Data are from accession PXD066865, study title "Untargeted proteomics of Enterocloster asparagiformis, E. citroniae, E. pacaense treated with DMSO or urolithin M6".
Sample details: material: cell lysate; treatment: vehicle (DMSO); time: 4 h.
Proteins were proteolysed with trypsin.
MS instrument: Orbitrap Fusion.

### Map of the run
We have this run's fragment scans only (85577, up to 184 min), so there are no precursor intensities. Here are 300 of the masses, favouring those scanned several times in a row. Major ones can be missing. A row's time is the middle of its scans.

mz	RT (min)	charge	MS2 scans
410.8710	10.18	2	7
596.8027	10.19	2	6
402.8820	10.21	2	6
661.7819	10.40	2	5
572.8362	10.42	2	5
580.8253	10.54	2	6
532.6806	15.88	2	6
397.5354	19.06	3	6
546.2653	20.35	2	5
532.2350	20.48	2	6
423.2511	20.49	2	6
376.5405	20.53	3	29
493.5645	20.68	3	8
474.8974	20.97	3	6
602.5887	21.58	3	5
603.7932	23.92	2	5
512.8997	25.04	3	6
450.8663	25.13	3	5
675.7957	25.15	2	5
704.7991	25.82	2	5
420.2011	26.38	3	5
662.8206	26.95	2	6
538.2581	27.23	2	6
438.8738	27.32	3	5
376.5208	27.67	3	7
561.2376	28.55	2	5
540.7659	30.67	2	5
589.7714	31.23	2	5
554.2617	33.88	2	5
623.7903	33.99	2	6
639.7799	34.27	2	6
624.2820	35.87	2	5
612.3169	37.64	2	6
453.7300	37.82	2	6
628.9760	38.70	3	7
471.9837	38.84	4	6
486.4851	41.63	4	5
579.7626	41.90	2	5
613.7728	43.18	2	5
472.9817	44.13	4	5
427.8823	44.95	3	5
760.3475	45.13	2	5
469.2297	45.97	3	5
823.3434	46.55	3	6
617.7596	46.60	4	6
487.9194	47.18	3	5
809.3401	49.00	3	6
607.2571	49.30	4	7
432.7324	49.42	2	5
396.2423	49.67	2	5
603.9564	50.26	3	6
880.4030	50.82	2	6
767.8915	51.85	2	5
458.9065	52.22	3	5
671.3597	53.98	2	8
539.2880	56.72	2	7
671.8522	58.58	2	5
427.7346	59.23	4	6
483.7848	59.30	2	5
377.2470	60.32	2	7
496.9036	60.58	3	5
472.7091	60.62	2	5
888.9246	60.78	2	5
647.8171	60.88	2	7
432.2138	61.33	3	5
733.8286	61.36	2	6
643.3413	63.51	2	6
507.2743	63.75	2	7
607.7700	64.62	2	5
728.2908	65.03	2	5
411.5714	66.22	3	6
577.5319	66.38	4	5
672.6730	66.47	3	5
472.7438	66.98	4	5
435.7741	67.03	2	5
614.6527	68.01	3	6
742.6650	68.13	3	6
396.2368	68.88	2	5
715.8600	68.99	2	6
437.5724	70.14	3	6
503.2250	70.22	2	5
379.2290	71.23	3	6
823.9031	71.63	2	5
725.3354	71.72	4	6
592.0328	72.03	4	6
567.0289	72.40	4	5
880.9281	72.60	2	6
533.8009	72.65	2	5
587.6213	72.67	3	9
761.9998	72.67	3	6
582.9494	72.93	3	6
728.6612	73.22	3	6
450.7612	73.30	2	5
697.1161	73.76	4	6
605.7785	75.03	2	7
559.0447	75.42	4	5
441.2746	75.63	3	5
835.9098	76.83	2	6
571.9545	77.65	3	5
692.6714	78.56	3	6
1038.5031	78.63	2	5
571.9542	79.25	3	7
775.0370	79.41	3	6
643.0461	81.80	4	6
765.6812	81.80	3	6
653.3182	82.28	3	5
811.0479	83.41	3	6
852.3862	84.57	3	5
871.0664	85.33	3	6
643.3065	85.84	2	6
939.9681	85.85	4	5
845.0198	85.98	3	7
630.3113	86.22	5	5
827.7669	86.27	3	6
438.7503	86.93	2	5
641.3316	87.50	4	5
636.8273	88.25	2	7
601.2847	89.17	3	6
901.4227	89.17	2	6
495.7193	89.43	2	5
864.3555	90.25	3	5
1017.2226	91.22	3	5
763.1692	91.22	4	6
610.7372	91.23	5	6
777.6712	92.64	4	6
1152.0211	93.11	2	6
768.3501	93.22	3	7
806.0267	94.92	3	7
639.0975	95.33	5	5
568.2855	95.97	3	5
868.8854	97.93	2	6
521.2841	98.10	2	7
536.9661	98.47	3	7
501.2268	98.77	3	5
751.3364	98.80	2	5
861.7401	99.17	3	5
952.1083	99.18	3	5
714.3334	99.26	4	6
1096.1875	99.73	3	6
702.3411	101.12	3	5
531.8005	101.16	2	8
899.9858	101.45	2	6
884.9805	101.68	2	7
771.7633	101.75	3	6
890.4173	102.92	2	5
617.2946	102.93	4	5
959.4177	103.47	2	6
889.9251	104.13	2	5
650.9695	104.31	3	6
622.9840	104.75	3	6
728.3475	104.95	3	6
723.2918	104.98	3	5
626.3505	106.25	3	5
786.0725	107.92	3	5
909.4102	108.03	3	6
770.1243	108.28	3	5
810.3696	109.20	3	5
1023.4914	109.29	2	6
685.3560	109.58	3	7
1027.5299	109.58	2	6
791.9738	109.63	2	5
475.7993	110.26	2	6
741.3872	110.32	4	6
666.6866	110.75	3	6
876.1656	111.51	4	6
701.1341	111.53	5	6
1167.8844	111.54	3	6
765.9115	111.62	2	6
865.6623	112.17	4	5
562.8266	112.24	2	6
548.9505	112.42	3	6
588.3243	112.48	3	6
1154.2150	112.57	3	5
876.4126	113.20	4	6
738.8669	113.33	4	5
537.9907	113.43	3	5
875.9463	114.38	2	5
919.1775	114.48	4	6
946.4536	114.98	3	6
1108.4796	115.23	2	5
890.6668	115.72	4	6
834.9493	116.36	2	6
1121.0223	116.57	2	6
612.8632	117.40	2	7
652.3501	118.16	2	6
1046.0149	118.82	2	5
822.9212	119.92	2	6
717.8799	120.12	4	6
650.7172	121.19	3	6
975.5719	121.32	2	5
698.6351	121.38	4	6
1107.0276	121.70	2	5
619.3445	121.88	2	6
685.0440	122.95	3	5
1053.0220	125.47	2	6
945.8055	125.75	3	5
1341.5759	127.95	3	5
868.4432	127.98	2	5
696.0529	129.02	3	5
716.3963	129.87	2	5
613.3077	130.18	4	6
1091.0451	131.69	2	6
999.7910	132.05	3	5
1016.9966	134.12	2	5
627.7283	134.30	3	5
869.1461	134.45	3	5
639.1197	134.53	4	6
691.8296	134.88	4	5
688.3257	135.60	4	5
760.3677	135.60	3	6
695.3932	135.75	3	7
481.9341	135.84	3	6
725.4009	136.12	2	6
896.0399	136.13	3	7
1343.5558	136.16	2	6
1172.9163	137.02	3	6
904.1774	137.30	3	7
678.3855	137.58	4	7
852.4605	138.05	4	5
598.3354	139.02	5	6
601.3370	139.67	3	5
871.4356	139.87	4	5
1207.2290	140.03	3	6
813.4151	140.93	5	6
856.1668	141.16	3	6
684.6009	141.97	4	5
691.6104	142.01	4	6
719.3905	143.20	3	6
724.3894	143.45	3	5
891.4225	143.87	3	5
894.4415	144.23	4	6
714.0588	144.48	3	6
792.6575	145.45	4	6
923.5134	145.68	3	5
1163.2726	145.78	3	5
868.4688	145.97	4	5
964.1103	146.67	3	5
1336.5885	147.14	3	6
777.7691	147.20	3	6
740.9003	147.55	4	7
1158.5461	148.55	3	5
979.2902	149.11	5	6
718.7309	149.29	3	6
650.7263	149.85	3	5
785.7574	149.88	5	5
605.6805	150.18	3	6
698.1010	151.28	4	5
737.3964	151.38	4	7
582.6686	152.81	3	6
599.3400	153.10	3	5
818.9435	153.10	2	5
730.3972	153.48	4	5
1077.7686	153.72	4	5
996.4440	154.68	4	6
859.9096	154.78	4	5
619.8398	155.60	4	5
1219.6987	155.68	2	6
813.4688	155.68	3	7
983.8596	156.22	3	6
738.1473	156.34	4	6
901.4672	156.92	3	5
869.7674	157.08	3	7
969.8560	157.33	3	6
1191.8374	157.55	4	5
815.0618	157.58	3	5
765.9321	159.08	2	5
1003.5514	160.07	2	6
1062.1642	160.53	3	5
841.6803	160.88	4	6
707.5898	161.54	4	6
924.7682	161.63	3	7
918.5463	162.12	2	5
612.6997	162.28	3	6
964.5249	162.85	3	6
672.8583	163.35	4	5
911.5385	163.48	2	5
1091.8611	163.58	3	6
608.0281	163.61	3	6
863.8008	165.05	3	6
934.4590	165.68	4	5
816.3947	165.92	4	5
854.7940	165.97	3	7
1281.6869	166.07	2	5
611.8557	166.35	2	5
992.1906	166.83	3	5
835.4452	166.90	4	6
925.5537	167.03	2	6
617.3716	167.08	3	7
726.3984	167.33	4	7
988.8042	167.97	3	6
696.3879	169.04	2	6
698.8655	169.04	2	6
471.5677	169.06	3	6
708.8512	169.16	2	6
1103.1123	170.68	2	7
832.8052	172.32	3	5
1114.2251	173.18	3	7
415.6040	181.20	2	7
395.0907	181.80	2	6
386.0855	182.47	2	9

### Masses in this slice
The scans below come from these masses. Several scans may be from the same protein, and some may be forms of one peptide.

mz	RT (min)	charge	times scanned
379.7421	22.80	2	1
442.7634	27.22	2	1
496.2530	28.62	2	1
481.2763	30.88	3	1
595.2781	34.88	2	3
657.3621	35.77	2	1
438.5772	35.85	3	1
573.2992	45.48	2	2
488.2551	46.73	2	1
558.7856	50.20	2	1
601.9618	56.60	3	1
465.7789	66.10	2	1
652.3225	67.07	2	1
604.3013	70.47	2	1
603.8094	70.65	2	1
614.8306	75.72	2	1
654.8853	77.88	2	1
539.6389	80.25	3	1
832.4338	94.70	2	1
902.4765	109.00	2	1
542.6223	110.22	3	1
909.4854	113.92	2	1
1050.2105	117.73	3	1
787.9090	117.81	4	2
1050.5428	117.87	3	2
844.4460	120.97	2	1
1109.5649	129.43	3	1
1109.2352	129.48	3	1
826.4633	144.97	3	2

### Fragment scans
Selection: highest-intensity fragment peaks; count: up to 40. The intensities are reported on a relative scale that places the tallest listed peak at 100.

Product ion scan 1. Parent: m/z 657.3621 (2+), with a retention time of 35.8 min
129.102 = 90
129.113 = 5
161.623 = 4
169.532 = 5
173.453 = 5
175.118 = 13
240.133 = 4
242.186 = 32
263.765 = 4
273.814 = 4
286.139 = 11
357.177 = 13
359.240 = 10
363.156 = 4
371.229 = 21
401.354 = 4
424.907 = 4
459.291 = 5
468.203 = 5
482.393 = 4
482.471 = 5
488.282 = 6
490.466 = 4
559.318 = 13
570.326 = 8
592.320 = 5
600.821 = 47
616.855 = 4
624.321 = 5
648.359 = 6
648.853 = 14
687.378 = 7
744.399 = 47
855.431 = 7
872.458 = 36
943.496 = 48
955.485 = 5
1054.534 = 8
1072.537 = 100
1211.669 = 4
Fragment matches:
175.118 → y1 +R
359.240 → y3 +AI
488.282 → y4 +E
559.318 → y5 +A
687.378 → y6 +Q
744.399 → y7 +G
872.458 → y8 +Q
943.496 → y9 +A
1072.537 → y10 +E
600.821 → y11++ +K
242.186 → b2 +IK
371.229 → b3 +E
570.326 → b5 +AQ
955.485 → b9
855.431 → y8-NH3
1054.534 → y10-H2O
648.359 → p-H2O++
648.853 → p-NH3++
129.113 → imm(R)
Proposed peptides:
* IKEAQGQAEAIR (prob. 0.99)

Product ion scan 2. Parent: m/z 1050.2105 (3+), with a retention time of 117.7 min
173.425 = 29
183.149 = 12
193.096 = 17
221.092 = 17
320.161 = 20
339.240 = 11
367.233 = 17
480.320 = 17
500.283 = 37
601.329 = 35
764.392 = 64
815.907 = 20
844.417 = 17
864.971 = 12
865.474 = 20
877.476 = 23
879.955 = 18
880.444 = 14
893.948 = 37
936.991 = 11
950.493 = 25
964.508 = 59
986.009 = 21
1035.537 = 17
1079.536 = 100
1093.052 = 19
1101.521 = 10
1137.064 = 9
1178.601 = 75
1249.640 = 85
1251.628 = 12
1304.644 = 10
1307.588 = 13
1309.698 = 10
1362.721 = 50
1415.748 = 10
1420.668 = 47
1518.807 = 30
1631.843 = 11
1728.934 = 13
Fragment matches:
500.283 → y4
601.329 → y5 +T
764.392 → y6 +Y
877.476 → y7 +I
964.508 → y8 +S
1079.536 → y9 +D
1178.601 → y10 +V
1249.640 → y11 +A
1362.721 → y12 +I
1518.807 → y14 +GV
1728.934 → y16 +PI
864.971 → y16++
221.092 → b2 +GY
320.161 → b3 +V
1307.588 → b12
1420.668 → b13 +L
815.907 → b15++ +PI
844.417 → b16++ +G
893.948 → b17++ +V
950.493 → b18++ +I
986.009 → b19++ +A
1035.537 → b20++ +V
1093.052 → b21++ +D
193.096 → a2
367.233 → int. PIGV
480.320 → int. PIGVI
865.474 → y16++ isotope
Proposed peptides:
* GYVSADKNKNDDLPIGVIAVDSIYTPVER (prob. 0.99)

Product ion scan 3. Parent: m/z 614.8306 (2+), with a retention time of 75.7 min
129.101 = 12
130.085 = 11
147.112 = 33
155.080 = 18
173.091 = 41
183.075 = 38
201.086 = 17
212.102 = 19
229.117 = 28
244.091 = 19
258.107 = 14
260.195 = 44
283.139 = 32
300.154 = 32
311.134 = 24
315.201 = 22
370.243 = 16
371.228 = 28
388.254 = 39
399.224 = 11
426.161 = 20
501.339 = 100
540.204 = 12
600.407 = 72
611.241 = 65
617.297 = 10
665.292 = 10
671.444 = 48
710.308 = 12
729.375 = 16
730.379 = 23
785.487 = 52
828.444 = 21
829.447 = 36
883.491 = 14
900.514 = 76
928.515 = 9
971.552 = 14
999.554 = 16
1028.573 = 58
Fragment matches:
147.112 → y1 +K
260.195 → y2 +L
388.254 → y3 +Q
501.339 → y4 +L
600.407 → y5 +V
671.444 → y6 +A
785.487 → y7 +N
900.514 → y8 +D
971.552 → y9 +A
1028.573 → y10 +G
201.086 → b2 +EA
258.107 → b3 +G
129.101 → y1-H2O
130.085 → y1-NH3
370.243 → y3-H2O
371.228 → y3-NH3
883.491 → y8-NH3
183.075 → b2-H2O
311.134 → b4-H2O
426.161 → b5-H2O
540.204 → b6-H2O
611.241 → b7-H2O
710.308 → b8-H2O
173.091 → a2
244.091 → int. GAD
Proposed peptides:
* EAGADNAVLQLK (prob. 0.99)
Looks chimeric with: IDAVVIDGEPAK (2+, m/z 613.84): b2 229.117, b3 300.154, y3 315.201, b4 399.224, y7 729.375, y8 828.444

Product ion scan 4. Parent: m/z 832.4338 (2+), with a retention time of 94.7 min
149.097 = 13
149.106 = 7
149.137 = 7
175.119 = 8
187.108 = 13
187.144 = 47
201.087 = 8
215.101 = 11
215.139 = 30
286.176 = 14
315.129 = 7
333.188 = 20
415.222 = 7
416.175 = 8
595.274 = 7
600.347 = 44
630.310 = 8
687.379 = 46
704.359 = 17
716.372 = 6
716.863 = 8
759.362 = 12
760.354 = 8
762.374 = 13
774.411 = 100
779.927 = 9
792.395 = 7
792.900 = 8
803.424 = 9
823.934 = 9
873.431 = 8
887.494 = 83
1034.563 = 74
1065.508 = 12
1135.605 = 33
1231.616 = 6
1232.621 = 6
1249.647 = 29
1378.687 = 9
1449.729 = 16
Fragment matches:
175.119 → y1 +R
333.188 → y3 +SA
600.347 → y6 +PAV
687.379 → y7 +S
774.411 → y8 +S
887.494 → y9 +L
1034.563 → y10 +F
1135.605 → y11 +T
1249.647 → y12 +N
1378.687 → y13 +E
1449.729 → y14 +A
215.139 → b2 +TI
286.176 → b3 +A
415.222 → b4 +E
630.310 → b6 +NT
1232.621 → b12
716.372 → y14-H2O++
716.863 → y14-NH3++
759.362 → b7-H2O
760.354 → b7-NH3
873.431 → b8-NH3
187.144 → a2
187.108 → int. VS
201.087 → int. AE
315.129 → int. AEN
416.175 → int. AENT
Proposed peptides:
* TIAENTFLSSPAVSAR (prob. 0.99)

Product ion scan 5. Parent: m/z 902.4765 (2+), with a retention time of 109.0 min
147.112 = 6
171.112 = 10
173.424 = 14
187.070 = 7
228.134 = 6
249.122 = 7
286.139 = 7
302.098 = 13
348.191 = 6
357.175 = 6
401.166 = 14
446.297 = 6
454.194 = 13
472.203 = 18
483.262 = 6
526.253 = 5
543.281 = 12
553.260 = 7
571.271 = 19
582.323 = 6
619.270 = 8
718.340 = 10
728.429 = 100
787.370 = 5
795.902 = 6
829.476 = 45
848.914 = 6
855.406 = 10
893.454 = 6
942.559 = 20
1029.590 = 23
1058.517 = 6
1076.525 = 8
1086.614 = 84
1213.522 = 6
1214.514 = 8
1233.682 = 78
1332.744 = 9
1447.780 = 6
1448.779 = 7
Fragment matches:
147.112 → y1 +K
446.297 → y4 +TVV
728.429 → y7 +PGQ
829.476 → y8 +T
942.559 → y9 +L
1029.590 → y10 +S
1086.614 → y11 +G
1233.682 → y12 +F
1332.744 → y13 +V
1447.780 → y14 +D
171.112 → b2 +AV
228.134 → b3 +G
357.175 → b4 +E
472.203 → b5 +D
571.271 → b6 +V
718.340 → b7 +F
1076.525 → b11
454.194 → b5-H2O
553.260 → b6-H2O
1058.517 → b11-H2O
543.281 → a6
187.070 → int. GE
286.139 → int. VGE
302.098 → int. GED
401.166 → int. VGED
582.323 → int. PGQTVV
1448.779 → y14 isotope
Proposed peptides:
* AVGEDVFGSLTPGQTVVK (prob. 0.99)

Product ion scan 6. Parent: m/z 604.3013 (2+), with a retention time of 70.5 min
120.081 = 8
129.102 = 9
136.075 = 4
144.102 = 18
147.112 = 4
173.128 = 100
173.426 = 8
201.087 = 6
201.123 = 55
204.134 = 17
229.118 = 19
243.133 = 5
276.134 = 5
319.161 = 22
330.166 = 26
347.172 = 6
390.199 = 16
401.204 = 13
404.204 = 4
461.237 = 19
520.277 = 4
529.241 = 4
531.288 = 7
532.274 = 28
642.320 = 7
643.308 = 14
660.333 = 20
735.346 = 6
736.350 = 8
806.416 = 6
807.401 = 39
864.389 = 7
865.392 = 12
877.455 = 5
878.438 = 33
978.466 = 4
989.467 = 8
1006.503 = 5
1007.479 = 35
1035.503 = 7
Fragment matches:
147.112 → y1 +K
204.134 → y2 +G
319.161 → y3 +N(deam)
390.199 → y4 +A
461.237 → y5 +A
532.274 → y6 +A
660.333 → y7 +Q
807.401 → y8 +F
404.204 → y8++
878.438 → y9 +A
1007.479 → y10 +E
201.123 → b2 +SL
330.166 → b3 +E
401.204 → b4 +A
129.102 → y1-H2O
643.308 → y7-NH3
989.467 → y10-H2O
173.128 → a2
201.087 → int. EA
243.133 → int. LE
276.134 → int. FQ
347.172 → int. AFQ
120.081 → imm(F)
Proposed peptides:
* SLEAFQAAAN(deam)GK (prob. 0.99)

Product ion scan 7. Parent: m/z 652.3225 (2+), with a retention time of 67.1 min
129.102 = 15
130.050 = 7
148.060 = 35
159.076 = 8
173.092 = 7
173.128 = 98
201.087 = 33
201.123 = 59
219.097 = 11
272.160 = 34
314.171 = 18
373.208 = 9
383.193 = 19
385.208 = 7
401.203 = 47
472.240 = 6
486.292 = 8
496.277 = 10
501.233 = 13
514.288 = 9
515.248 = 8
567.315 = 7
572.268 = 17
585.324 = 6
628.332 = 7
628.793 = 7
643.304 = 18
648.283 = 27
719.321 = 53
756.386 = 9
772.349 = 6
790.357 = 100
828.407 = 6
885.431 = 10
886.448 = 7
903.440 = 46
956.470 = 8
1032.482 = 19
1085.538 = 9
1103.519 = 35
Fragment matches:
148.060 → y1 +E
219.097 → y2 +A
648.283 → y6
719.321 → y7 +A
790.357 → y8 +A
903.440 → y9 +I
1032.482 → y10 +E
1103.519 → y11 +A
201.123 → b2 +SI
272.160 → b3 +A
401.203 → b4 +E
514.288 → b5 +I
585.324 → b6 +A
1085.538 → b11
130.050 → y1-H2O
201.087 → y2-H2O
772.349 → y8-H2O
885.431 → y9-H2O
383.193 → b4-H2O
496.277 → b5-H2O
567.315 → b6-H2O
173.128 → a2
373.208 → a4
486.292 → a5
314.171 → int. IAE
385.208 → int. AEIA
Proposed peptides:
* SIAEIAAKDEGAE (prob. 0.99)

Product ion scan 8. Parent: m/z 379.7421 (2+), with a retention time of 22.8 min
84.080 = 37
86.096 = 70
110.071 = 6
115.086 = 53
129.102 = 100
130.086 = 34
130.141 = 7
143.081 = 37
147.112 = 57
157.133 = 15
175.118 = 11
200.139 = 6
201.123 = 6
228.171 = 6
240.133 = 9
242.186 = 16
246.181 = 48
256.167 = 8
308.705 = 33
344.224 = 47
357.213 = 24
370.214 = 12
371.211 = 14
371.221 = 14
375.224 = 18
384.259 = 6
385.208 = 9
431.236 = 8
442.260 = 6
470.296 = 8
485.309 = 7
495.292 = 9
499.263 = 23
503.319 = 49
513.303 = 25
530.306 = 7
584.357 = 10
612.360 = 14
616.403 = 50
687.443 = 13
Fragment matches:
147.112 → y1 +K
246.181 → y2 +V
375.224 → y3 +E
503.319 → y4 +K
616.403 → y5 +L
308.705 → y5++
687.443 → y6 +A
344.224 → y6++
143.081 → b2 +AA
256.167 → b3 +L
384.259 → b4 +K
513.303 → b5 +E
129.102 → y1-H2O
130.086 → y1-NH3
357.213 → y3-H2O
485.309 → y4-H2O
495.292 → b5-H2O
115.086 → a2
228.171 → a3
242.186 → int. LK
470.296 → int. LKEV
84.080 → imm(K-NH3)
86.096 → imm(L/I)
Proposed peptides:
* AALKEVK (prob. 0.99)

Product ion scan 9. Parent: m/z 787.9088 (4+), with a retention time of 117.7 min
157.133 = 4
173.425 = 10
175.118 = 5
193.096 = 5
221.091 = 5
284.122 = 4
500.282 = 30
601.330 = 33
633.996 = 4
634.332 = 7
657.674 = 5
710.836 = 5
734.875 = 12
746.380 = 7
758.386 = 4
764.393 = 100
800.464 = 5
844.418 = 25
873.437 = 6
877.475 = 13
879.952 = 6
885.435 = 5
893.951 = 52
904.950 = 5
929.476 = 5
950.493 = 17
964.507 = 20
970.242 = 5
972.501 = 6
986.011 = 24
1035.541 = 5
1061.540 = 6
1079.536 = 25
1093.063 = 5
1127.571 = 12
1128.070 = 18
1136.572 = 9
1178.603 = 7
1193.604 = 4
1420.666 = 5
The same neutral mass as scan 2, in a different charge state and at about the same time. Shared peaks include that scan's b21++, y4, y5, y6, y7, y8, y9 and y10.
Fragment matches:
175.118 → y1 +R
500.282 → y4 +PVE
601.330 → y5 +T
764.393 → y6 +Y
877.475 → y7 +I
964.507 → y8 +S
1079.536 → y9 +D
1178.603 → y10 +V
221.091 → b2 +GY
1420.666 → b13
710.836 → b13++
844.418 → b16++ +PIG
893.951 → b17++ +V
950.493 → b18++ +I
633.996 → b18+++
986.011 → b19++ +A
657.674 → b19+++
1035.541 → b20++ +V
1093.063 → b21++ +D
1136.572 → b22++ +S
746.380 → y6-H2O
885.435 → b17-NH3++
1127.571 → b22-H2O++
1128.070 → b22-NH3++
193.096 → a2
634.332 → b18+++ isotope
Proposed peptides:
* GYVSADKNKNDDLPIGVIAVDSIYTPVER (prob. 0.90)

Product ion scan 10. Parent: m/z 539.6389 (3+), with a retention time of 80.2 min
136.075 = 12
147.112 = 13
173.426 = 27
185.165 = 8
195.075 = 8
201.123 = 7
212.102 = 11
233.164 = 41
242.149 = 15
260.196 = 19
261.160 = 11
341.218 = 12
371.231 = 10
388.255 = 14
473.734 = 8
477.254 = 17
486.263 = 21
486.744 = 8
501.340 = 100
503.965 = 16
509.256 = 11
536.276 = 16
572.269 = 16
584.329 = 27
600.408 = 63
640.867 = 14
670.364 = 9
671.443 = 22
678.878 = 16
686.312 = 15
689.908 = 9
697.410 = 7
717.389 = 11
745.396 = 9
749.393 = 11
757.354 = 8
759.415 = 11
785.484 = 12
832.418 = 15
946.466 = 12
Relative to scan 3, this peptide measures about 388.25 Da heavier. Recurring here: scan 3's y1, y2, y3, y4, y5, y6 and y7.
Fragment matches:
147.112 → y1 +K
260.196 → y2 +L
388.255 → y3 +Q
501.340 → y4 +L
600.408 → y5 +V
671.443 → y6 +A
785.484 → y7 +N
678.878 → y13++
261.160 → b2 +FI
717.389 → b7
832.418 → b8 +D
946.466 → b9 +N
473.734 → b9++
509.256 → b10++ +A
371.231 → y3-NH3
233.164 → a2
242.149 → int. LQ
341.218 → int. VLQ
Proposed peptides:
* FIKEAGADNAVLQLK (prob. 0.99)

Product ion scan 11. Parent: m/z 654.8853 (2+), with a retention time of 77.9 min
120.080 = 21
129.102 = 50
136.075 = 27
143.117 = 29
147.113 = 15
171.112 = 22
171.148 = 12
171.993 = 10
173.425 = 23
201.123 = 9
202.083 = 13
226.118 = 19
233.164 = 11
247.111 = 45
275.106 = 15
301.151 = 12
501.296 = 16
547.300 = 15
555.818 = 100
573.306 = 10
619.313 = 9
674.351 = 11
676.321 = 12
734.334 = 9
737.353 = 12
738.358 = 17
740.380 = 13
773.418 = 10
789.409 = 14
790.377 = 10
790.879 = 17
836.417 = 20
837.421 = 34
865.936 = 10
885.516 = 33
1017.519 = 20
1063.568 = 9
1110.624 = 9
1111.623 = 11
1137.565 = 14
Fragment matches:
885.516 → y8
1110.624 → y10 +PQ
555.818 → y10++
547.300 → y10-NH3++
171.148 → a2
1111.623 → y10 isotope
Proposed peptides:
* VVPQAQALVVER (prob. 0.35)

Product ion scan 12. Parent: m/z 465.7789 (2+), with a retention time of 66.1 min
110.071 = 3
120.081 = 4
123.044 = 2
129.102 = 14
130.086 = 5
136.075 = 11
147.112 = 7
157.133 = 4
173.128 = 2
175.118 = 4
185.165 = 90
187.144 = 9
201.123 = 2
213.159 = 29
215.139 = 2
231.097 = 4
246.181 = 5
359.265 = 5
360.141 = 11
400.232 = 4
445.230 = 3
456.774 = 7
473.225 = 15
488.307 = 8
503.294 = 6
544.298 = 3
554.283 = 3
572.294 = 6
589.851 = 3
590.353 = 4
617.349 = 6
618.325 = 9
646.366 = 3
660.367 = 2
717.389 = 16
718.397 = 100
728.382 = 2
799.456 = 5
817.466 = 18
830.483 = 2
Fragment matches:
147.112 → y1 +K
246.181 → y2 +V
359.265 → y3 +L
488.307 → y4 +E
617.349 → y5 +E
718.397 → y6 +T
817.466 → y7 +V
213.159 → b2 +IV
572.294 → b5 +TEE
129.102 → y1-H2O
130.086 → y1-NH3
799.456 → y7-H2O
400.232 → y7-H2O++
554.283 → b5-H2O
185.165 → a2
544.298 → a5
456.774 → p-H2O++
173.128 → int. VT-CO
201.123 → int. VT
231.097 → int. TE
360.141 → int. TEE
473.225 → int. TEEL
Proposed peptides:
* IVTEELVK (prob. 0.99)

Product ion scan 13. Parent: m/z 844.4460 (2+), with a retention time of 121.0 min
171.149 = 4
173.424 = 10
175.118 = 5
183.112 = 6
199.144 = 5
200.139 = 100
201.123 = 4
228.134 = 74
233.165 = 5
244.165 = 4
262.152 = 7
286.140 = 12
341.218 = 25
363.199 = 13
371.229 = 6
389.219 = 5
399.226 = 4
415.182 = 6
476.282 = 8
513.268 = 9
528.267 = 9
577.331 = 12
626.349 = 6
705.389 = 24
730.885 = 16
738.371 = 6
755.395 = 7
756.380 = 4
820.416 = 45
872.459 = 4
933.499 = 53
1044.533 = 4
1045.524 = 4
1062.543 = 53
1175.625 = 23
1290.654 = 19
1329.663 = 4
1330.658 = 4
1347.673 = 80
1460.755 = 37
Fragment matches:
175.118 → y1 +R
262.152 → y2 +S
363.199 → y3 +T
476.282 → y4 +L
577.331 → y5 +T
705.389 → y6 +Q
820.416 → y7 +D
933.499 → y8 +L
1062.543 → y9 +E
1175.625 → y10 +L
1290.654 → y11 +D
1347.673 → y12 +G
1460.755 → y13 +I
730.885 → y13++
228.134 → b2 +NI
341.218 → b3 +I
513.268 → b5 +GD
626.349 → b6 +L
755.395 → b7 +E
1044.533 → y9-H2O
1045.524 → y9-NH3
1329.663 → y12-H2O
1330.658 → y12-NH3
738.371 → b7-NH3
200.139 → a2
286.140 → int. IGD
399.226 → int. IIGD
415.182 → int. GDLE
Proposed peptides:
* NIIGDLELDQTLTSR (prob. 0.99)

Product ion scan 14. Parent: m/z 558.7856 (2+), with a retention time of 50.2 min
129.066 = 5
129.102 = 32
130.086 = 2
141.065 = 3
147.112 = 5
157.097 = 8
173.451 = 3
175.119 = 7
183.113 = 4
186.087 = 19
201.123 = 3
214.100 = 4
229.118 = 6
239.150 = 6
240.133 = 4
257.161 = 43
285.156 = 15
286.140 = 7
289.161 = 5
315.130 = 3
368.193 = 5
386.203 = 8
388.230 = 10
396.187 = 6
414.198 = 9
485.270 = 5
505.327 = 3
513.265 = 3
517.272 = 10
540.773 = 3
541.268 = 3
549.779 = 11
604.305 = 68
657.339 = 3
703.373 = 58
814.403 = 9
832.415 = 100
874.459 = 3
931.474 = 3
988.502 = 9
Fragment matches:
175.119 → y1 +R
289.161 → y2 +N
388.230 → y3 +V
517.272 → y4 +E
604.305 → y5 +S
703.373 → y6 +V
832.415 → y7 +E
988.502 → y9 +GV
129.066 → b2 +GA
186.087 → b3 +G
285.156 → b4 +V
414.198 → b5 +E
513.265 → b6 +V
814.403 → y7-H2O
396.187 → b5-H2O
257.161 → a4
386.203 → a5
485.270 → a6
549.779 → p-H2O++
129.102 → int. GV-CO
157.097 → int. GV
201.123 → int. VE-CO
229.118 → int. VE
286.140 → int. GVE
Proposed peptides:
* GAGVEVSEVNR (prob. 0.99)

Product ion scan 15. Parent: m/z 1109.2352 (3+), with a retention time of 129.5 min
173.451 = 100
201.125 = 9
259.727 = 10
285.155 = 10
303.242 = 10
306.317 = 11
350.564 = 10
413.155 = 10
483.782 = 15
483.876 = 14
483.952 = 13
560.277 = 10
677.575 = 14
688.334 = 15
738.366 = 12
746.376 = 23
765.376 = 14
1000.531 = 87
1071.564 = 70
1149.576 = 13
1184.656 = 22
Fragment matches:
1000.531 → y10
1071.564 → y11 +A
1184.656 → y12 +L
285.155 → b3 +VGQ
746.376 → b13++
201.125 → y2-NH3
Proposed peptides:
* VGQQTDYDKLTLEIYTNGTLAPDEAVSLAAK via the M+1 peak (prob. 0.60)

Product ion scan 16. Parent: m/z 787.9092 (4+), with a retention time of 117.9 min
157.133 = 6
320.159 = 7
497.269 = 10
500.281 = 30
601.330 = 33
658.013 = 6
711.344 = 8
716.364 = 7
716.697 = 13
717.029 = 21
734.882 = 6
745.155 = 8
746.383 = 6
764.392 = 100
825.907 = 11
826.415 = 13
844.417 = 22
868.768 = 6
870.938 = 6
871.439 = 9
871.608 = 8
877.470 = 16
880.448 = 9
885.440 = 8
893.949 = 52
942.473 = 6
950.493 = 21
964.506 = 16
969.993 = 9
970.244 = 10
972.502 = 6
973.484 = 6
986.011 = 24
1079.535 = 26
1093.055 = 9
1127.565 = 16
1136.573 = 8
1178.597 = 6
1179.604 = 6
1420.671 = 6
Same precursor as scan 9 and at about the same time. Shared peaks include scan 9's b22++, y4, y5, y6, y7, y8, y9 and y10.
Fragment matches:
500.281 → y4
601.330 → y5 +T
764.392 → y6 +Y
877.470 → y7 +I
964.506 → y8 +S
1079.535 → y9 +D
1178.597 → y10 +V
320.159 → b3 +GYV
1420.671 → b13
844.417 → b16++ +PIG
893.949 → b17++ +V
950.493 → b18++ +I
986.011 → b19++ +A
1093.055 → b21++ +VD
1136.573 → b22++ +S
746.383 → y6-H2O
885.440 → b17-NH3++
1127.565 → b22-H2O++
1179.604 → y10 isotope
Proposed peptides:
* GYVSADKNKNDDLPIGVIAVDSIYTPVER (prob. 0.90)

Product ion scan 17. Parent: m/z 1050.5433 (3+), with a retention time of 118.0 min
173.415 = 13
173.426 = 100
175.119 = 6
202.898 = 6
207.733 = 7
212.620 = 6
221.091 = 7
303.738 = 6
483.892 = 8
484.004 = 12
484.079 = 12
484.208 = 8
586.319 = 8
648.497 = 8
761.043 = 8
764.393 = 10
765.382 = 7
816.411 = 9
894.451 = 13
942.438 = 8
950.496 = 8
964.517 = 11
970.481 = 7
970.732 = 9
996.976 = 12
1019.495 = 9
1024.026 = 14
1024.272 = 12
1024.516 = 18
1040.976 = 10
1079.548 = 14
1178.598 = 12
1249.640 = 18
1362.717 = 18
Fragment matches:
175.119 → y1 +R
764.393 → y6
964.517 → y8 +SI
1079.548 → y9 +D
1178.598 → y10 +V
1249.640 → y11 +A
1362.717 → y12 +I
221.091 → b2 +GY
950.496 → b18++
Proposed peptides:
* GYVSADKNKNDDLPIGVIAVDSIYTPVER via the M+1 peak (prob. 0.85)

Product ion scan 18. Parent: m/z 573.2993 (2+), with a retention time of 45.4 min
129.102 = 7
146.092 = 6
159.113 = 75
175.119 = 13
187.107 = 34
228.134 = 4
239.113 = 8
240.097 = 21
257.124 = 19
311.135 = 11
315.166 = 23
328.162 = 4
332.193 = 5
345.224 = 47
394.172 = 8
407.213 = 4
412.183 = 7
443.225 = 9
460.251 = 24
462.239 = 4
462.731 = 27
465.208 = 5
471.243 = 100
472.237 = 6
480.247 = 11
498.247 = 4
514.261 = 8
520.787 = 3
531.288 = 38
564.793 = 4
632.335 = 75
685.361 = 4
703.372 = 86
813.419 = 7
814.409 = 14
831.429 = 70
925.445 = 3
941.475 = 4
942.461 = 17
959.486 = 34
Fragment matches:
175.119 → y1 +R
345.224 → y3 +GI
460.251 → y4 +D
531.288 → y5 +A
632.335 → y6 +T
703.372 → y7 +A
831.429 → y8 +Q
959.486 → y9 +Q
480.247 → y9++
187.107 → b2 +SV
315.166 → b3 +Q
443.225 → b4 +Q
514.261 → b5 +A
685.361 → y7-H2O
813.419 → y8-H2O
814.409 → y8-NH3
407.213 → y8-H2O++
941.475 → y9-H2O
942.461 → y9-NH3
471.243 → y9-H2O++
159.113 → a2
228.134 → int. VQ
257.124 → int. QQ
328.162 → int. QQA
Proposed peptides:
* SVQQATADGIR (prob. 0.99)

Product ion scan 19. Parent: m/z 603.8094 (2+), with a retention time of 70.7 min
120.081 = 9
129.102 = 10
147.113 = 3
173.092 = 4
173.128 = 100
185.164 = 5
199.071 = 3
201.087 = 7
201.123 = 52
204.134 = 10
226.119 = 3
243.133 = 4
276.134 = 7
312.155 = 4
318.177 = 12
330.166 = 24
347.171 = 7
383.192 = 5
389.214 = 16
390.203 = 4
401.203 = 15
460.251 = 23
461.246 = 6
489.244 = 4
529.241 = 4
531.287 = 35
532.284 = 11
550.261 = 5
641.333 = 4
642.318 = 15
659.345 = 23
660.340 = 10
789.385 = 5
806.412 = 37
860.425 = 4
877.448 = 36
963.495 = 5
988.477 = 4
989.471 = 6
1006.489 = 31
Compared with scan 6, this peptide measures about 0.98 Da lighter. Shared peaks include that scan's b2, b3, b4, y1 and y2. Shifted by that mass: scan 6's y3 to 318.177, y4 to 389.214, y5 to 460.251, y6 to 531.287, y7 to 659.345.
Fragment matches:
147.113 → y1 +K
204.134 → y2 +G
318.177 → y3 +N
389.214 → y4 +A
460.251 → y5 +A
531.287 → y6 +A
659.345 → y7 +Q
806.412 → y8 +F
877.448 → y9 +A
1006.489 → y10 +E
201.123 → b2 +SL
330.166 → b3 +E
401.203 → b4 +A
129.102 → y1-H2O
642.318 → y7-NH3
789.385 → y8-NH3
860.425 → y9-NH3
988.477 → y10-H2O
989.471 → y10-NH3
312.155 → b3-H2O
383.192 → b4-H2O
173.128 → a2
173.092 → int. EA-CO
201.087 → int. EA
243.133 → int. LE
276.134 → int. FQ
347.171 → int. AFQ
120.081 → imm(F)
Proposed peptides:
* SLEAFQAAANGK (prob. 0.99)

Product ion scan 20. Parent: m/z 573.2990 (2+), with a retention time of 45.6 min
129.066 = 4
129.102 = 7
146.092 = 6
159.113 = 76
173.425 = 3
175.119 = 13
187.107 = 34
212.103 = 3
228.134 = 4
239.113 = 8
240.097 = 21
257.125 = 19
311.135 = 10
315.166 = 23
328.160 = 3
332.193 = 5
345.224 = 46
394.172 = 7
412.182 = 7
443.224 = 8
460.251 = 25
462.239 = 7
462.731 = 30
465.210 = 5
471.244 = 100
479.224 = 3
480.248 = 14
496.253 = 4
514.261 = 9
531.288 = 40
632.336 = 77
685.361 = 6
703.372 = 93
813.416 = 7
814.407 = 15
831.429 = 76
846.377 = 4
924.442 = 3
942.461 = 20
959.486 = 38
The same precursor as scan 18 and at about the same time. The peaks in common include scan 18's y3, y4, y5, y6, y7, y8, y9 and y9++.
Fragment matches:
175.119 → y1 +R
345.224 → y3 +GI
460.251 → y4 +D
531.288 → y5 +A
632.336 → y6 +T
703.372 → y7 +A
831.429 → y8 +Q
959.486 → y9 +Q
480.248 → y9++
187.107 → b2 +SV
315.166 → b3 +Q
443.224 → b4 +Q
514.261 → b5 +A
685.361 → y7-H2O
813.416 → y8-H2O
814.407 → y8-NH3
942.461 → y9-NH3
471.244 → y9-H2O++
496.253 → b5-H2O
159.113 → a2
228.134 → int. VQ
257.125 → int. QQ
328.160 → int. QQA
Proposed peptides:
* SVQQATADGIR (prob. 0.99)

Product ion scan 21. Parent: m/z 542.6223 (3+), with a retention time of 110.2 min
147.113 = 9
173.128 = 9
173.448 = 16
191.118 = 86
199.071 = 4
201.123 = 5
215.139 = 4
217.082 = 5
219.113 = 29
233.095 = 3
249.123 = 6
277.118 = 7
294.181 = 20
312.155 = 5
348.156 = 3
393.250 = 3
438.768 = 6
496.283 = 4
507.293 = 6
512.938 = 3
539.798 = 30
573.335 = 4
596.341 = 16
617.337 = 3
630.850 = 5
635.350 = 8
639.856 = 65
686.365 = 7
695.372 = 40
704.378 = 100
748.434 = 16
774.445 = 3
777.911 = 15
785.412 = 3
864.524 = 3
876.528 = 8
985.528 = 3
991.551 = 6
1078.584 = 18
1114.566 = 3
Fragment matches:
147.113 → y1 +K
294.181 → y2 +F
393.250 → y3 +V
507.293 → y4 +N
635.350 → y5 +Q
748.434 → y6 +L
876.528 → y7 +K
438.768 → y7++
991.551 → y8 +D
496.283 → y8++
1078.584 → y9 +S
539.798 → y9++
596.341 → y10++ +L
639.856 → y11++ +S
704.378 → y12++ +E
777.911 → y13++ +F
219.113 → b2 +AF
348.156 → b3 +E
630.850 → y11-H2O++
695.372 → y12-H2O++
191.118 → a2
173.128 → int. SL-CO
199.071 → int. ES-H2O
201.123 → int. SL
217.082 → int. ES
249.123 → int. FE-CO
277.118 → int. FE
Proposed peptides:
* AFESLSDKLQNVFK (prob. 0.99)

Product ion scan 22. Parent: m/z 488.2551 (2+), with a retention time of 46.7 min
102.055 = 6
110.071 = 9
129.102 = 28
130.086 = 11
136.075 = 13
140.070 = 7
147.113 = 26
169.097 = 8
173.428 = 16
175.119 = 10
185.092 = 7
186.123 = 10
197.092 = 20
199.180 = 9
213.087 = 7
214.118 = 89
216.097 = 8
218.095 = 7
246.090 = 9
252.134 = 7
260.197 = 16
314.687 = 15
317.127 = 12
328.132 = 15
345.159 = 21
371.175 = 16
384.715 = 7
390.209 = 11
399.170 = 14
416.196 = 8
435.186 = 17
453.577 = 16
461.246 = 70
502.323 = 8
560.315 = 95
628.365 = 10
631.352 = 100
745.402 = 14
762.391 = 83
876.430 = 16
Fragment matches:
175.119 → y1 +R
390.209 → y3 +NT
461.246 → y4 +A
560.315 → y5 +V
631.352 → y6 +A
762.391 → y7 +M
876.430 → y8 +N
214.118 → b2 +VN
345.159 → b3 +M
416.196 → b4 +A
197.092 → b2-NH3
328.132 → b3-NH3
399.170 → b4-NH3
186.123 → a2
216.097 → int. NT
218.095 → int. NM-CO
246.090 → int. NM
317.127 → int. NMA
Proposed peptides:
* VNMAVANTR (prob. 0.99)

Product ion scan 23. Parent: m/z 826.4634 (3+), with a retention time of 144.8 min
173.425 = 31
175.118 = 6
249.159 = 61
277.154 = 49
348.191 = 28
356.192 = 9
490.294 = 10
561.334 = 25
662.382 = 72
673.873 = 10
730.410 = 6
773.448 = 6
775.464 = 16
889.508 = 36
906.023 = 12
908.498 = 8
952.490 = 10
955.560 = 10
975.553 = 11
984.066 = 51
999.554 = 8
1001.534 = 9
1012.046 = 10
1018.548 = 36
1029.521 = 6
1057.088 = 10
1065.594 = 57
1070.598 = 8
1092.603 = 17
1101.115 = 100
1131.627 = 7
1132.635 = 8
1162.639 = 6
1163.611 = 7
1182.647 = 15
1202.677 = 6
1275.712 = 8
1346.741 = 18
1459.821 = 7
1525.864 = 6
Fragment matches:
175.118 → y1 +R
490.294 → y4 +TTL
561.334 → y5 +A
662.382 → y6 +T
775.464 → y7 +L
889.508 → y8 +N
1018.548 → y9 +E
1131.627 → y10 +I
1202.677 → y11 +A
906.023 → y16++
955.560 → y17++ +V
984.066 → y18++ +G
1065.594 → y19++ +Y
1101.115 → y20++ +A
1182.647 → y21++ +Y
277.154 → b2 +LY
348.191 → b3 +A
952.490 → b8
1275.712 → b11 +PLL
1346.741 → b12 +A
673.873 → b12++
1459.821 → b13 +I
730.410 → b13++
908.498 → b16++ +ENL
1001.534 → y9-NH3
975.553 → y18-NH3++
1057.088 → y19-NH3++
1092.603 → y20-NH3++
249.159 → a2
1132.635 → y10 isotope
Proposed peptides:
* LYAYGVERPLLAIENLTATTLR (prob. 0.99)

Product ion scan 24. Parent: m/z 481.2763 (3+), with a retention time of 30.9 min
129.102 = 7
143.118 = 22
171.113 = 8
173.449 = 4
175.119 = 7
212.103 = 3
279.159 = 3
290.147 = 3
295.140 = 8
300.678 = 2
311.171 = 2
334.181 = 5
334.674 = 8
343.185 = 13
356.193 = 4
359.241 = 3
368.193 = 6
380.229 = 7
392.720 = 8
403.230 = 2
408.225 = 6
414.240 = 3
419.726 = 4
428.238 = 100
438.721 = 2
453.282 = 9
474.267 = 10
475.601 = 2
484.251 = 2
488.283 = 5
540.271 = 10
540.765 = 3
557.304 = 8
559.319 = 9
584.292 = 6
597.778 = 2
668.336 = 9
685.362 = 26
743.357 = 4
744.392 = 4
Relative to scan 1, the neutral mass is about 128.10 Da heavier. Recurring here: scan 1's y1, y3, y4, y5 and y7.
Fragment matches:
175.119 → y1 +R
359.241 → y3 +AI
488.283 → y4 +E
559.319 → y5 +A
744.392 → y7 +GQ
475.601 → p-NH3+++
Proposed peptides:
* KIKEAQGQAEAIR (prob. 0.90)

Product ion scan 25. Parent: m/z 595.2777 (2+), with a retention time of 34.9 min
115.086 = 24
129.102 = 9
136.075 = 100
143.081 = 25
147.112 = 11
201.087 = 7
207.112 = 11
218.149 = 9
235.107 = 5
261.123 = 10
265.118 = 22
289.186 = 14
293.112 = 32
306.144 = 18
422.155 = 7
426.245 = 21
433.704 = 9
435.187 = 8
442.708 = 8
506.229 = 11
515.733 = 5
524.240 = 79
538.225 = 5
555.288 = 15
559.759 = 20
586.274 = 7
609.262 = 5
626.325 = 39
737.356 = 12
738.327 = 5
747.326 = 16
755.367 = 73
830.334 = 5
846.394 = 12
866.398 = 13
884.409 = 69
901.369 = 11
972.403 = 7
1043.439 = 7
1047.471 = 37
Fragment matches:
747.326 → y6
846.394 → y7 +V
143.081 → b2 +AA
115.086 → a2
586.274 → p-NH3++
Proposed peptides:
* AAAEVDEEQAR via the M+1 peak (prob. 0.55)

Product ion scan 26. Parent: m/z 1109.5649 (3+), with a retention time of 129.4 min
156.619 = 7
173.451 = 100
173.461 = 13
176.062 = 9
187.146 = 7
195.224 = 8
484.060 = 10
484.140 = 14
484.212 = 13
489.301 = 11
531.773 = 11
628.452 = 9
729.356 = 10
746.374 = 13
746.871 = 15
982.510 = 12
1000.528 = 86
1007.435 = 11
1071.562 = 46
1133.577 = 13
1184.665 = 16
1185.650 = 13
Fragment matches:
489.301 → y5
1000.528 → y10
1071.562 → y11 +A
1184.665 → y12 +L
982.510 → y19++
746.374 → b13++
746.871 → b13++ isotope
Proposed peptides:
* VGQQTDYDKLTLEIYTN(deam)GTLAPDEAVSLAAK via the M+1 peak (prob. 0.35)
* VGQQTDYDKLTLEIYTNGTLAPDEAVSLAAK via the M+2 peak (prob. 0.20)
The extra dalton could be deamidation or an isotope peak.

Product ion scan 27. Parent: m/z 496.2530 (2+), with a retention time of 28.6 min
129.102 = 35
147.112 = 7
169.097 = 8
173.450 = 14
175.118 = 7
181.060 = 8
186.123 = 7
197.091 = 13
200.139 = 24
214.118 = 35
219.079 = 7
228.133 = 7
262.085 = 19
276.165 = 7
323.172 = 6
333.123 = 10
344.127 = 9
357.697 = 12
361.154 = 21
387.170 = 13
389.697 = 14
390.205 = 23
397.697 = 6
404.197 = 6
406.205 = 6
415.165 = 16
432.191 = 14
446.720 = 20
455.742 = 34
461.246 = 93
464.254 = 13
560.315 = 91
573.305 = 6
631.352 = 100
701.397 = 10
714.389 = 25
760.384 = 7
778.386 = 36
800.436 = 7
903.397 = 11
Relative to scan 22, this peptide measures about 16.00 Da heavier. Recurring here: scan 22's b2, y1, y3, y4, y5 and y6. Shifted by that mass: scan 22's b3 to 361.154, b4 to 432.191, y7 to 778.386.
Fragment matches:
175.118 → y1 +R
276.165 → y2 +T
390.205 → y3 +N
461.246 → y4 +A
560.315 → y5 +V
631.352 → y6 +A
778.386 → y7 +M(ox)
389.697 → y7++
446.720 → y8++ +N
214.118 → b2 +VN
361.154 → b3 +M(ox)
432.191 → b4 +A
714.389 → y7-CH4SO
357.697 → y7-CH4SO++
197.091 → b2-NH3
344.127 → b3-NH3
415.165 → b4-NH3
186.123 → a2
404.197 → a4
464.254 → p-CH4SO++
219.079 → int. M(ox)A
262.085 → int. NM(ox)
333.123 → int. NM(ox)A
Proposed peptides:
* VNM(ox)AVANTR (prob. 0.99)

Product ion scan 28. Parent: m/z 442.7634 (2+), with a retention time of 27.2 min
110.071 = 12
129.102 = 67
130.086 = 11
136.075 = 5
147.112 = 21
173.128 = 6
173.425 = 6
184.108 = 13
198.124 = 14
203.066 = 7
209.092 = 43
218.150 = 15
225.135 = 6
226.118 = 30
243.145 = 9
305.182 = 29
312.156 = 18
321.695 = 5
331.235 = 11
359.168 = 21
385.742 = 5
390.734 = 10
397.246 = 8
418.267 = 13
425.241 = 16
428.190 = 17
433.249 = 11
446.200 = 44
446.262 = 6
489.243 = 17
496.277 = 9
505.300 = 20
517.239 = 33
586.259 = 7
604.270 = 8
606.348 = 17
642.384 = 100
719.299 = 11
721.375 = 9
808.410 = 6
Fragment matches:
147.112 → y1 +K
218.150 → y2 +A
331.235 → y3 +I
446.262 → y4 +D
642.384 → y6 +PV
321.695 → y6++
385.742 → y7++ +K
243.145 → b2 +NK
129.102 → y1-H2O
130.086 → y1-NH3
225.135 → b2-H2O
226.118 → b2-NH3
312.156 → int. PVD
425.241 → int. PVDI
496.277 → int. PVDIA
Proposed peptides:
* NKPVDIAK (prob. 0.99)
Looks chimeric with: RSDSASDTSISAK (3+, m/z 442.22): y3 305.182, b3 359.168, y4 418.267, b4 446.200, y5 505.300, b5 517.239, b6 604.270, y6 606.348, b7 719.299, y7 721.375, y8 808.410

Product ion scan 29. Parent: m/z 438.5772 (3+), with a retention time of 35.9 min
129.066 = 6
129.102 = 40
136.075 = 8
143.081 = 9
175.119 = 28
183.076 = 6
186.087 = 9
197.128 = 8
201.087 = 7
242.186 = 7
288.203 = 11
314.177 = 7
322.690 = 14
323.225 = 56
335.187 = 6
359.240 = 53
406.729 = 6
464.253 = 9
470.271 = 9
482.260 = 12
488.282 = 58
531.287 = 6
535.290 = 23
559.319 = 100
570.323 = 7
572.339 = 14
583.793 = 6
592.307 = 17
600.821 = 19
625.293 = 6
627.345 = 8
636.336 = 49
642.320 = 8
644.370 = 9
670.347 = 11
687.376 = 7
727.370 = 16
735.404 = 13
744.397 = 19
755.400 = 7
The same neutral mass as scan 1, at another charge and at about the same time. Recurring here: scan 1's b5, y1, y3, y4, y5, y6, y7 and y11++.
Fragment matches:
175.119 → y1 +R
288.203 → y2 +I
359.240 → y3 +A
488.282 → y4 +E
559.319 → y5 +A
687.376 → y6 +Q
744.397 → y7 +G
600.821 → y11++
242.186 → b2 +IK
570.323 → b5 +EAQ
627.345 → b6 +G
314.177 → b6++
755.400 → b7 +Q
470.271 → y4-H2O
670.347 → y6-NH3
335.187 → y6-H2O++
727.370 → y7-NH3
592.307 → y11-NH3++
183.076 → int. EA-H2O
186.087 → int. QG
201.087 → int. EA
Proposed peptides:
* IKEAQGQAEAIR (prob. 0.99)
Looks chimeric with: AAVTAAM(ox)VK (2+, m/z 439.24): b2 143.081, y4 464.253, y5 535.290, y6 636.336, y7 735.404

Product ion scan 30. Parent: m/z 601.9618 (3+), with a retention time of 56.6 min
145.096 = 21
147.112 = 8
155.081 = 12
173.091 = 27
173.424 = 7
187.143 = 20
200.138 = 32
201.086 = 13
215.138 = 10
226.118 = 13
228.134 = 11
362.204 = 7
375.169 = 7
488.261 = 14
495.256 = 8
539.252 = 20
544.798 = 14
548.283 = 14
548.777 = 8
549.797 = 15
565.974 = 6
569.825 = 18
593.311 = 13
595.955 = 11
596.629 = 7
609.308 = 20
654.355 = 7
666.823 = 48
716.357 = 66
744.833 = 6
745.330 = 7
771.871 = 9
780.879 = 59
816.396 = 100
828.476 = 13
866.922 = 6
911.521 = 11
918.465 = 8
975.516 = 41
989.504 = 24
Fragment matches:
147.112 → y1 +K
362.204 → y3 +SQ
609.308 → y10++
666.823 → y11++ +D
716.357 → y12++ +V
780.879 → y13++ +E
816.396 → y14++ +A
866.922 → y15++ +T
173.091 → b2 +AT
771.871 → y13-H2O++
155.081 → b2-H2O
226.118 → b3-H2O
145.096 → a2
595.955 → p-H2O+++
201.086 → int. AE
Proposed peptides:
* ATAEVDEEQARELSQK (prob. 0.99)

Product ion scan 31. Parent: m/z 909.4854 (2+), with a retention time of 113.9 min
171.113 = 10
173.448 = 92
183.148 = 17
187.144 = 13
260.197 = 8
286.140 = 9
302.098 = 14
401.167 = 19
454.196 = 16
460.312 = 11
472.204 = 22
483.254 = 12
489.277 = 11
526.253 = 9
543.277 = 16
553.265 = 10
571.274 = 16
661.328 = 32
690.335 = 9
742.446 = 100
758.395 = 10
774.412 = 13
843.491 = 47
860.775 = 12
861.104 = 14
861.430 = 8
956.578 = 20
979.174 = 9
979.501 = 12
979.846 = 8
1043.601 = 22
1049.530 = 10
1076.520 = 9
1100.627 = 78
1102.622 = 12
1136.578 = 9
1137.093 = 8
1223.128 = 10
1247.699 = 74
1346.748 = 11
Fragment matches:
260.197 → y2 +IK
460.312 → y4 +TV
742.446 → y7 +PGQ
843.491 → y8 +T
956.578 → y9 +L
1043.601 → y10 +S
1100.627 → y11 +G
1247.699 → y12 +F
171.113 → b2 +AV
472.204 → b5 +GED
571.274 → b6 +V
1076.520 → b11
454.196 → b5-H2O
553.265 → b6-H2O
543.277 → a6
286.140 → int. VGE
302.098 → int. GED
401.167 → int. VGED
483.254 → int. PGQTV
Proposed peptides:
* AVGEDVFGSLTPGQTVIK (prob. 0.99)

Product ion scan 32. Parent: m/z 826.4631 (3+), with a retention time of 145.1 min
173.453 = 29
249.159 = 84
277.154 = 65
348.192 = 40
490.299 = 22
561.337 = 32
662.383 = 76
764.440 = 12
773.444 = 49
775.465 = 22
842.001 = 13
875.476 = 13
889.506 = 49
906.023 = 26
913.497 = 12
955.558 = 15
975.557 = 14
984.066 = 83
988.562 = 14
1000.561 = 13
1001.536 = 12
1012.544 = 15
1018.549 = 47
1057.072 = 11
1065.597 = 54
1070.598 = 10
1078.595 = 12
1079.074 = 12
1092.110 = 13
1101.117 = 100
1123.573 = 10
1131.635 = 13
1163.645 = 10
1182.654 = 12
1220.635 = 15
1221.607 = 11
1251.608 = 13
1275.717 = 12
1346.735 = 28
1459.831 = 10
The same precursor as scan 23 and at about the same time. Recurring here: that scan's y9, y10, y16++, y17++, y18++, y19++, y20++ and y21++.
Fragment matches:
490.299 → y4
561.337 → y5 +A
662.383 → y6 +T
775.465 → y7 +L
889.506 → y8 +N
1018.549 → y9 +E
1131.635 → y10 +I
906.023 → y16++
955.558 → y17++ +V
984.066 → y18++ +G
1065.597 → y19++ +Y
1101.117 → y20++ +A
1182.654 → y21++ +Y
277.154 → b2 +LY
348.192 → b3 +A
1275.717 → b11
1346.735 → b12 +A
1459.831 → b13 +I
975.557 → y18-NH3++
1092.110 → y20-H2O++
249.159 → a2
Proposed peptides:
* LYAYGVERPLLAIENLTATTLR (prob. 0.99)

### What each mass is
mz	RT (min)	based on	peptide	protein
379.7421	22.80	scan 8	AALKEVK	ffh
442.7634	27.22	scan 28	NKPVDIAK	ffh
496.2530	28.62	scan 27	VNM(ox)AVANTR	rpoA
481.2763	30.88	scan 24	KIKEAQGQAEAIR	Peptidase (A0A3E2VE98)
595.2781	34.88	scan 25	AAAEVDEEQAR via the M+1 peak (uncertain)	a variant or close relative of ffh, if the peptide is right
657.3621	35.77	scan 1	IKEAQGQAEAIR	Peptidase (A0A3E2VE98)
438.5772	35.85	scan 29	IKEAQGQAEAIR	Peptidase (A0A3E2VE98)
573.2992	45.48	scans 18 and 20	SVQQATADGIR	Peptidase (A0A3E2VE98)
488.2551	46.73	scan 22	VNMAVANTR	rpoA
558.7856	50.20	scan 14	GAGVEVSEVNR	ffh
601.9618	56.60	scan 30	ATAEVDEEQARELSQK	ffh
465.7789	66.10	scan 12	IVTEELVK	ffh
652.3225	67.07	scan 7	SIAEIAAKDEGAE	Peptidase (A0A3E2VE98)
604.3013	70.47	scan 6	SLEAFQAAAN(deam)GK	Peptidase (A0A3E2VE98)
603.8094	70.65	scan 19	SLEAFQAAANGK	Peptidase (A0A3E2VE98)
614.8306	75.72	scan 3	EAGADNAVLQLK	Peptidase (A0A3E2VE98)
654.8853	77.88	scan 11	VVPQAQALVVER (only a guess)	Peptidase (A0A3E2VE98), if the peptide is right
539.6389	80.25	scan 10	FIKEAGADNAVLQLK	Peptidase (A0A3E2VE98)
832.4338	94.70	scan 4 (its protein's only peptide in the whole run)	TIAENTFLSSPAVSAR	Lrp/AsnC family transcriptional regulator (A0ABV1DBV9) (rests on one peptide)
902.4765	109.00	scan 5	AVGEDVFGSLTPGQTVVK	a variant or close relative of ffh
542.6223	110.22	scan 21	AFESLSDKLQNVFK	ffh
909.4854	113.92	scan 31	AVGEDVFGSLTPGQTVIK	ffh
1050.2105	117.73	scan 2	GYVSADKNKNDDLPIGVIAVDSIYTPVER	rpoA
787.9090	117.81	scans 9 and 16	GYVSADKNKNDDLPIGVIAVDSIYTPVER	rpoA
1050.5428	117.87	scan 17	GYVSADKNKNDDLPIGVIAVDSIYTPVER via the M+1 peak	rpoA
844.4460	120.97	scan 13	NIIGDLELDQTLTSR	Peptidase (A0A3E2VE98)
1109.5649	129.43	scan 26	VGQQTDYDKLTLEIYTN(deam)GTLAPDEAVSLAAK via the M+1 peak (only a guess)	rpoA, if the peptide is right
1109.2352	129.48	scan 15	VGQQTDYDKLTLEIYTNGTLAPDEAVSLAAK via the M+1 peak (uncertain)	rpoA, if the peptide is right
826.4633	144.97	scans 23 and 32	LYAYGVERPLLAIENLTATTLR	Peptidase (A0A3E2VE98)

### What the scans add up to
- Scans 1, 3, 6, 7, 10, 13, 18, 19, 20, 23, 24, 29 and 32: 9 peptides of Peptidase (ABID13_004744, A0A3E2VE98, Enterocloster citroniae). These scans cover residues 102-138, 235-285 and 304-316 of its 316 residues. Scan 11 may belong here too.
- Scans 2, 9, 16, 17, 22 and 27: 2 peptides of DNA-directed RNA polymerase subunit alpha (rpoA, C0CVF9, [Clostridium] asparagiforme). These scans cover residues 161-198 of its 330 residues. Scans 15 and 26 may belong here too.
- Scans 5, 8, 12, 14, 21, 28, 30 and 31: 8 peptides of Signal recognition particle protein (ffh, A0A3E2VH79, Enterocloster citroniae) or of its close relatives. Scan 25 may belong here too.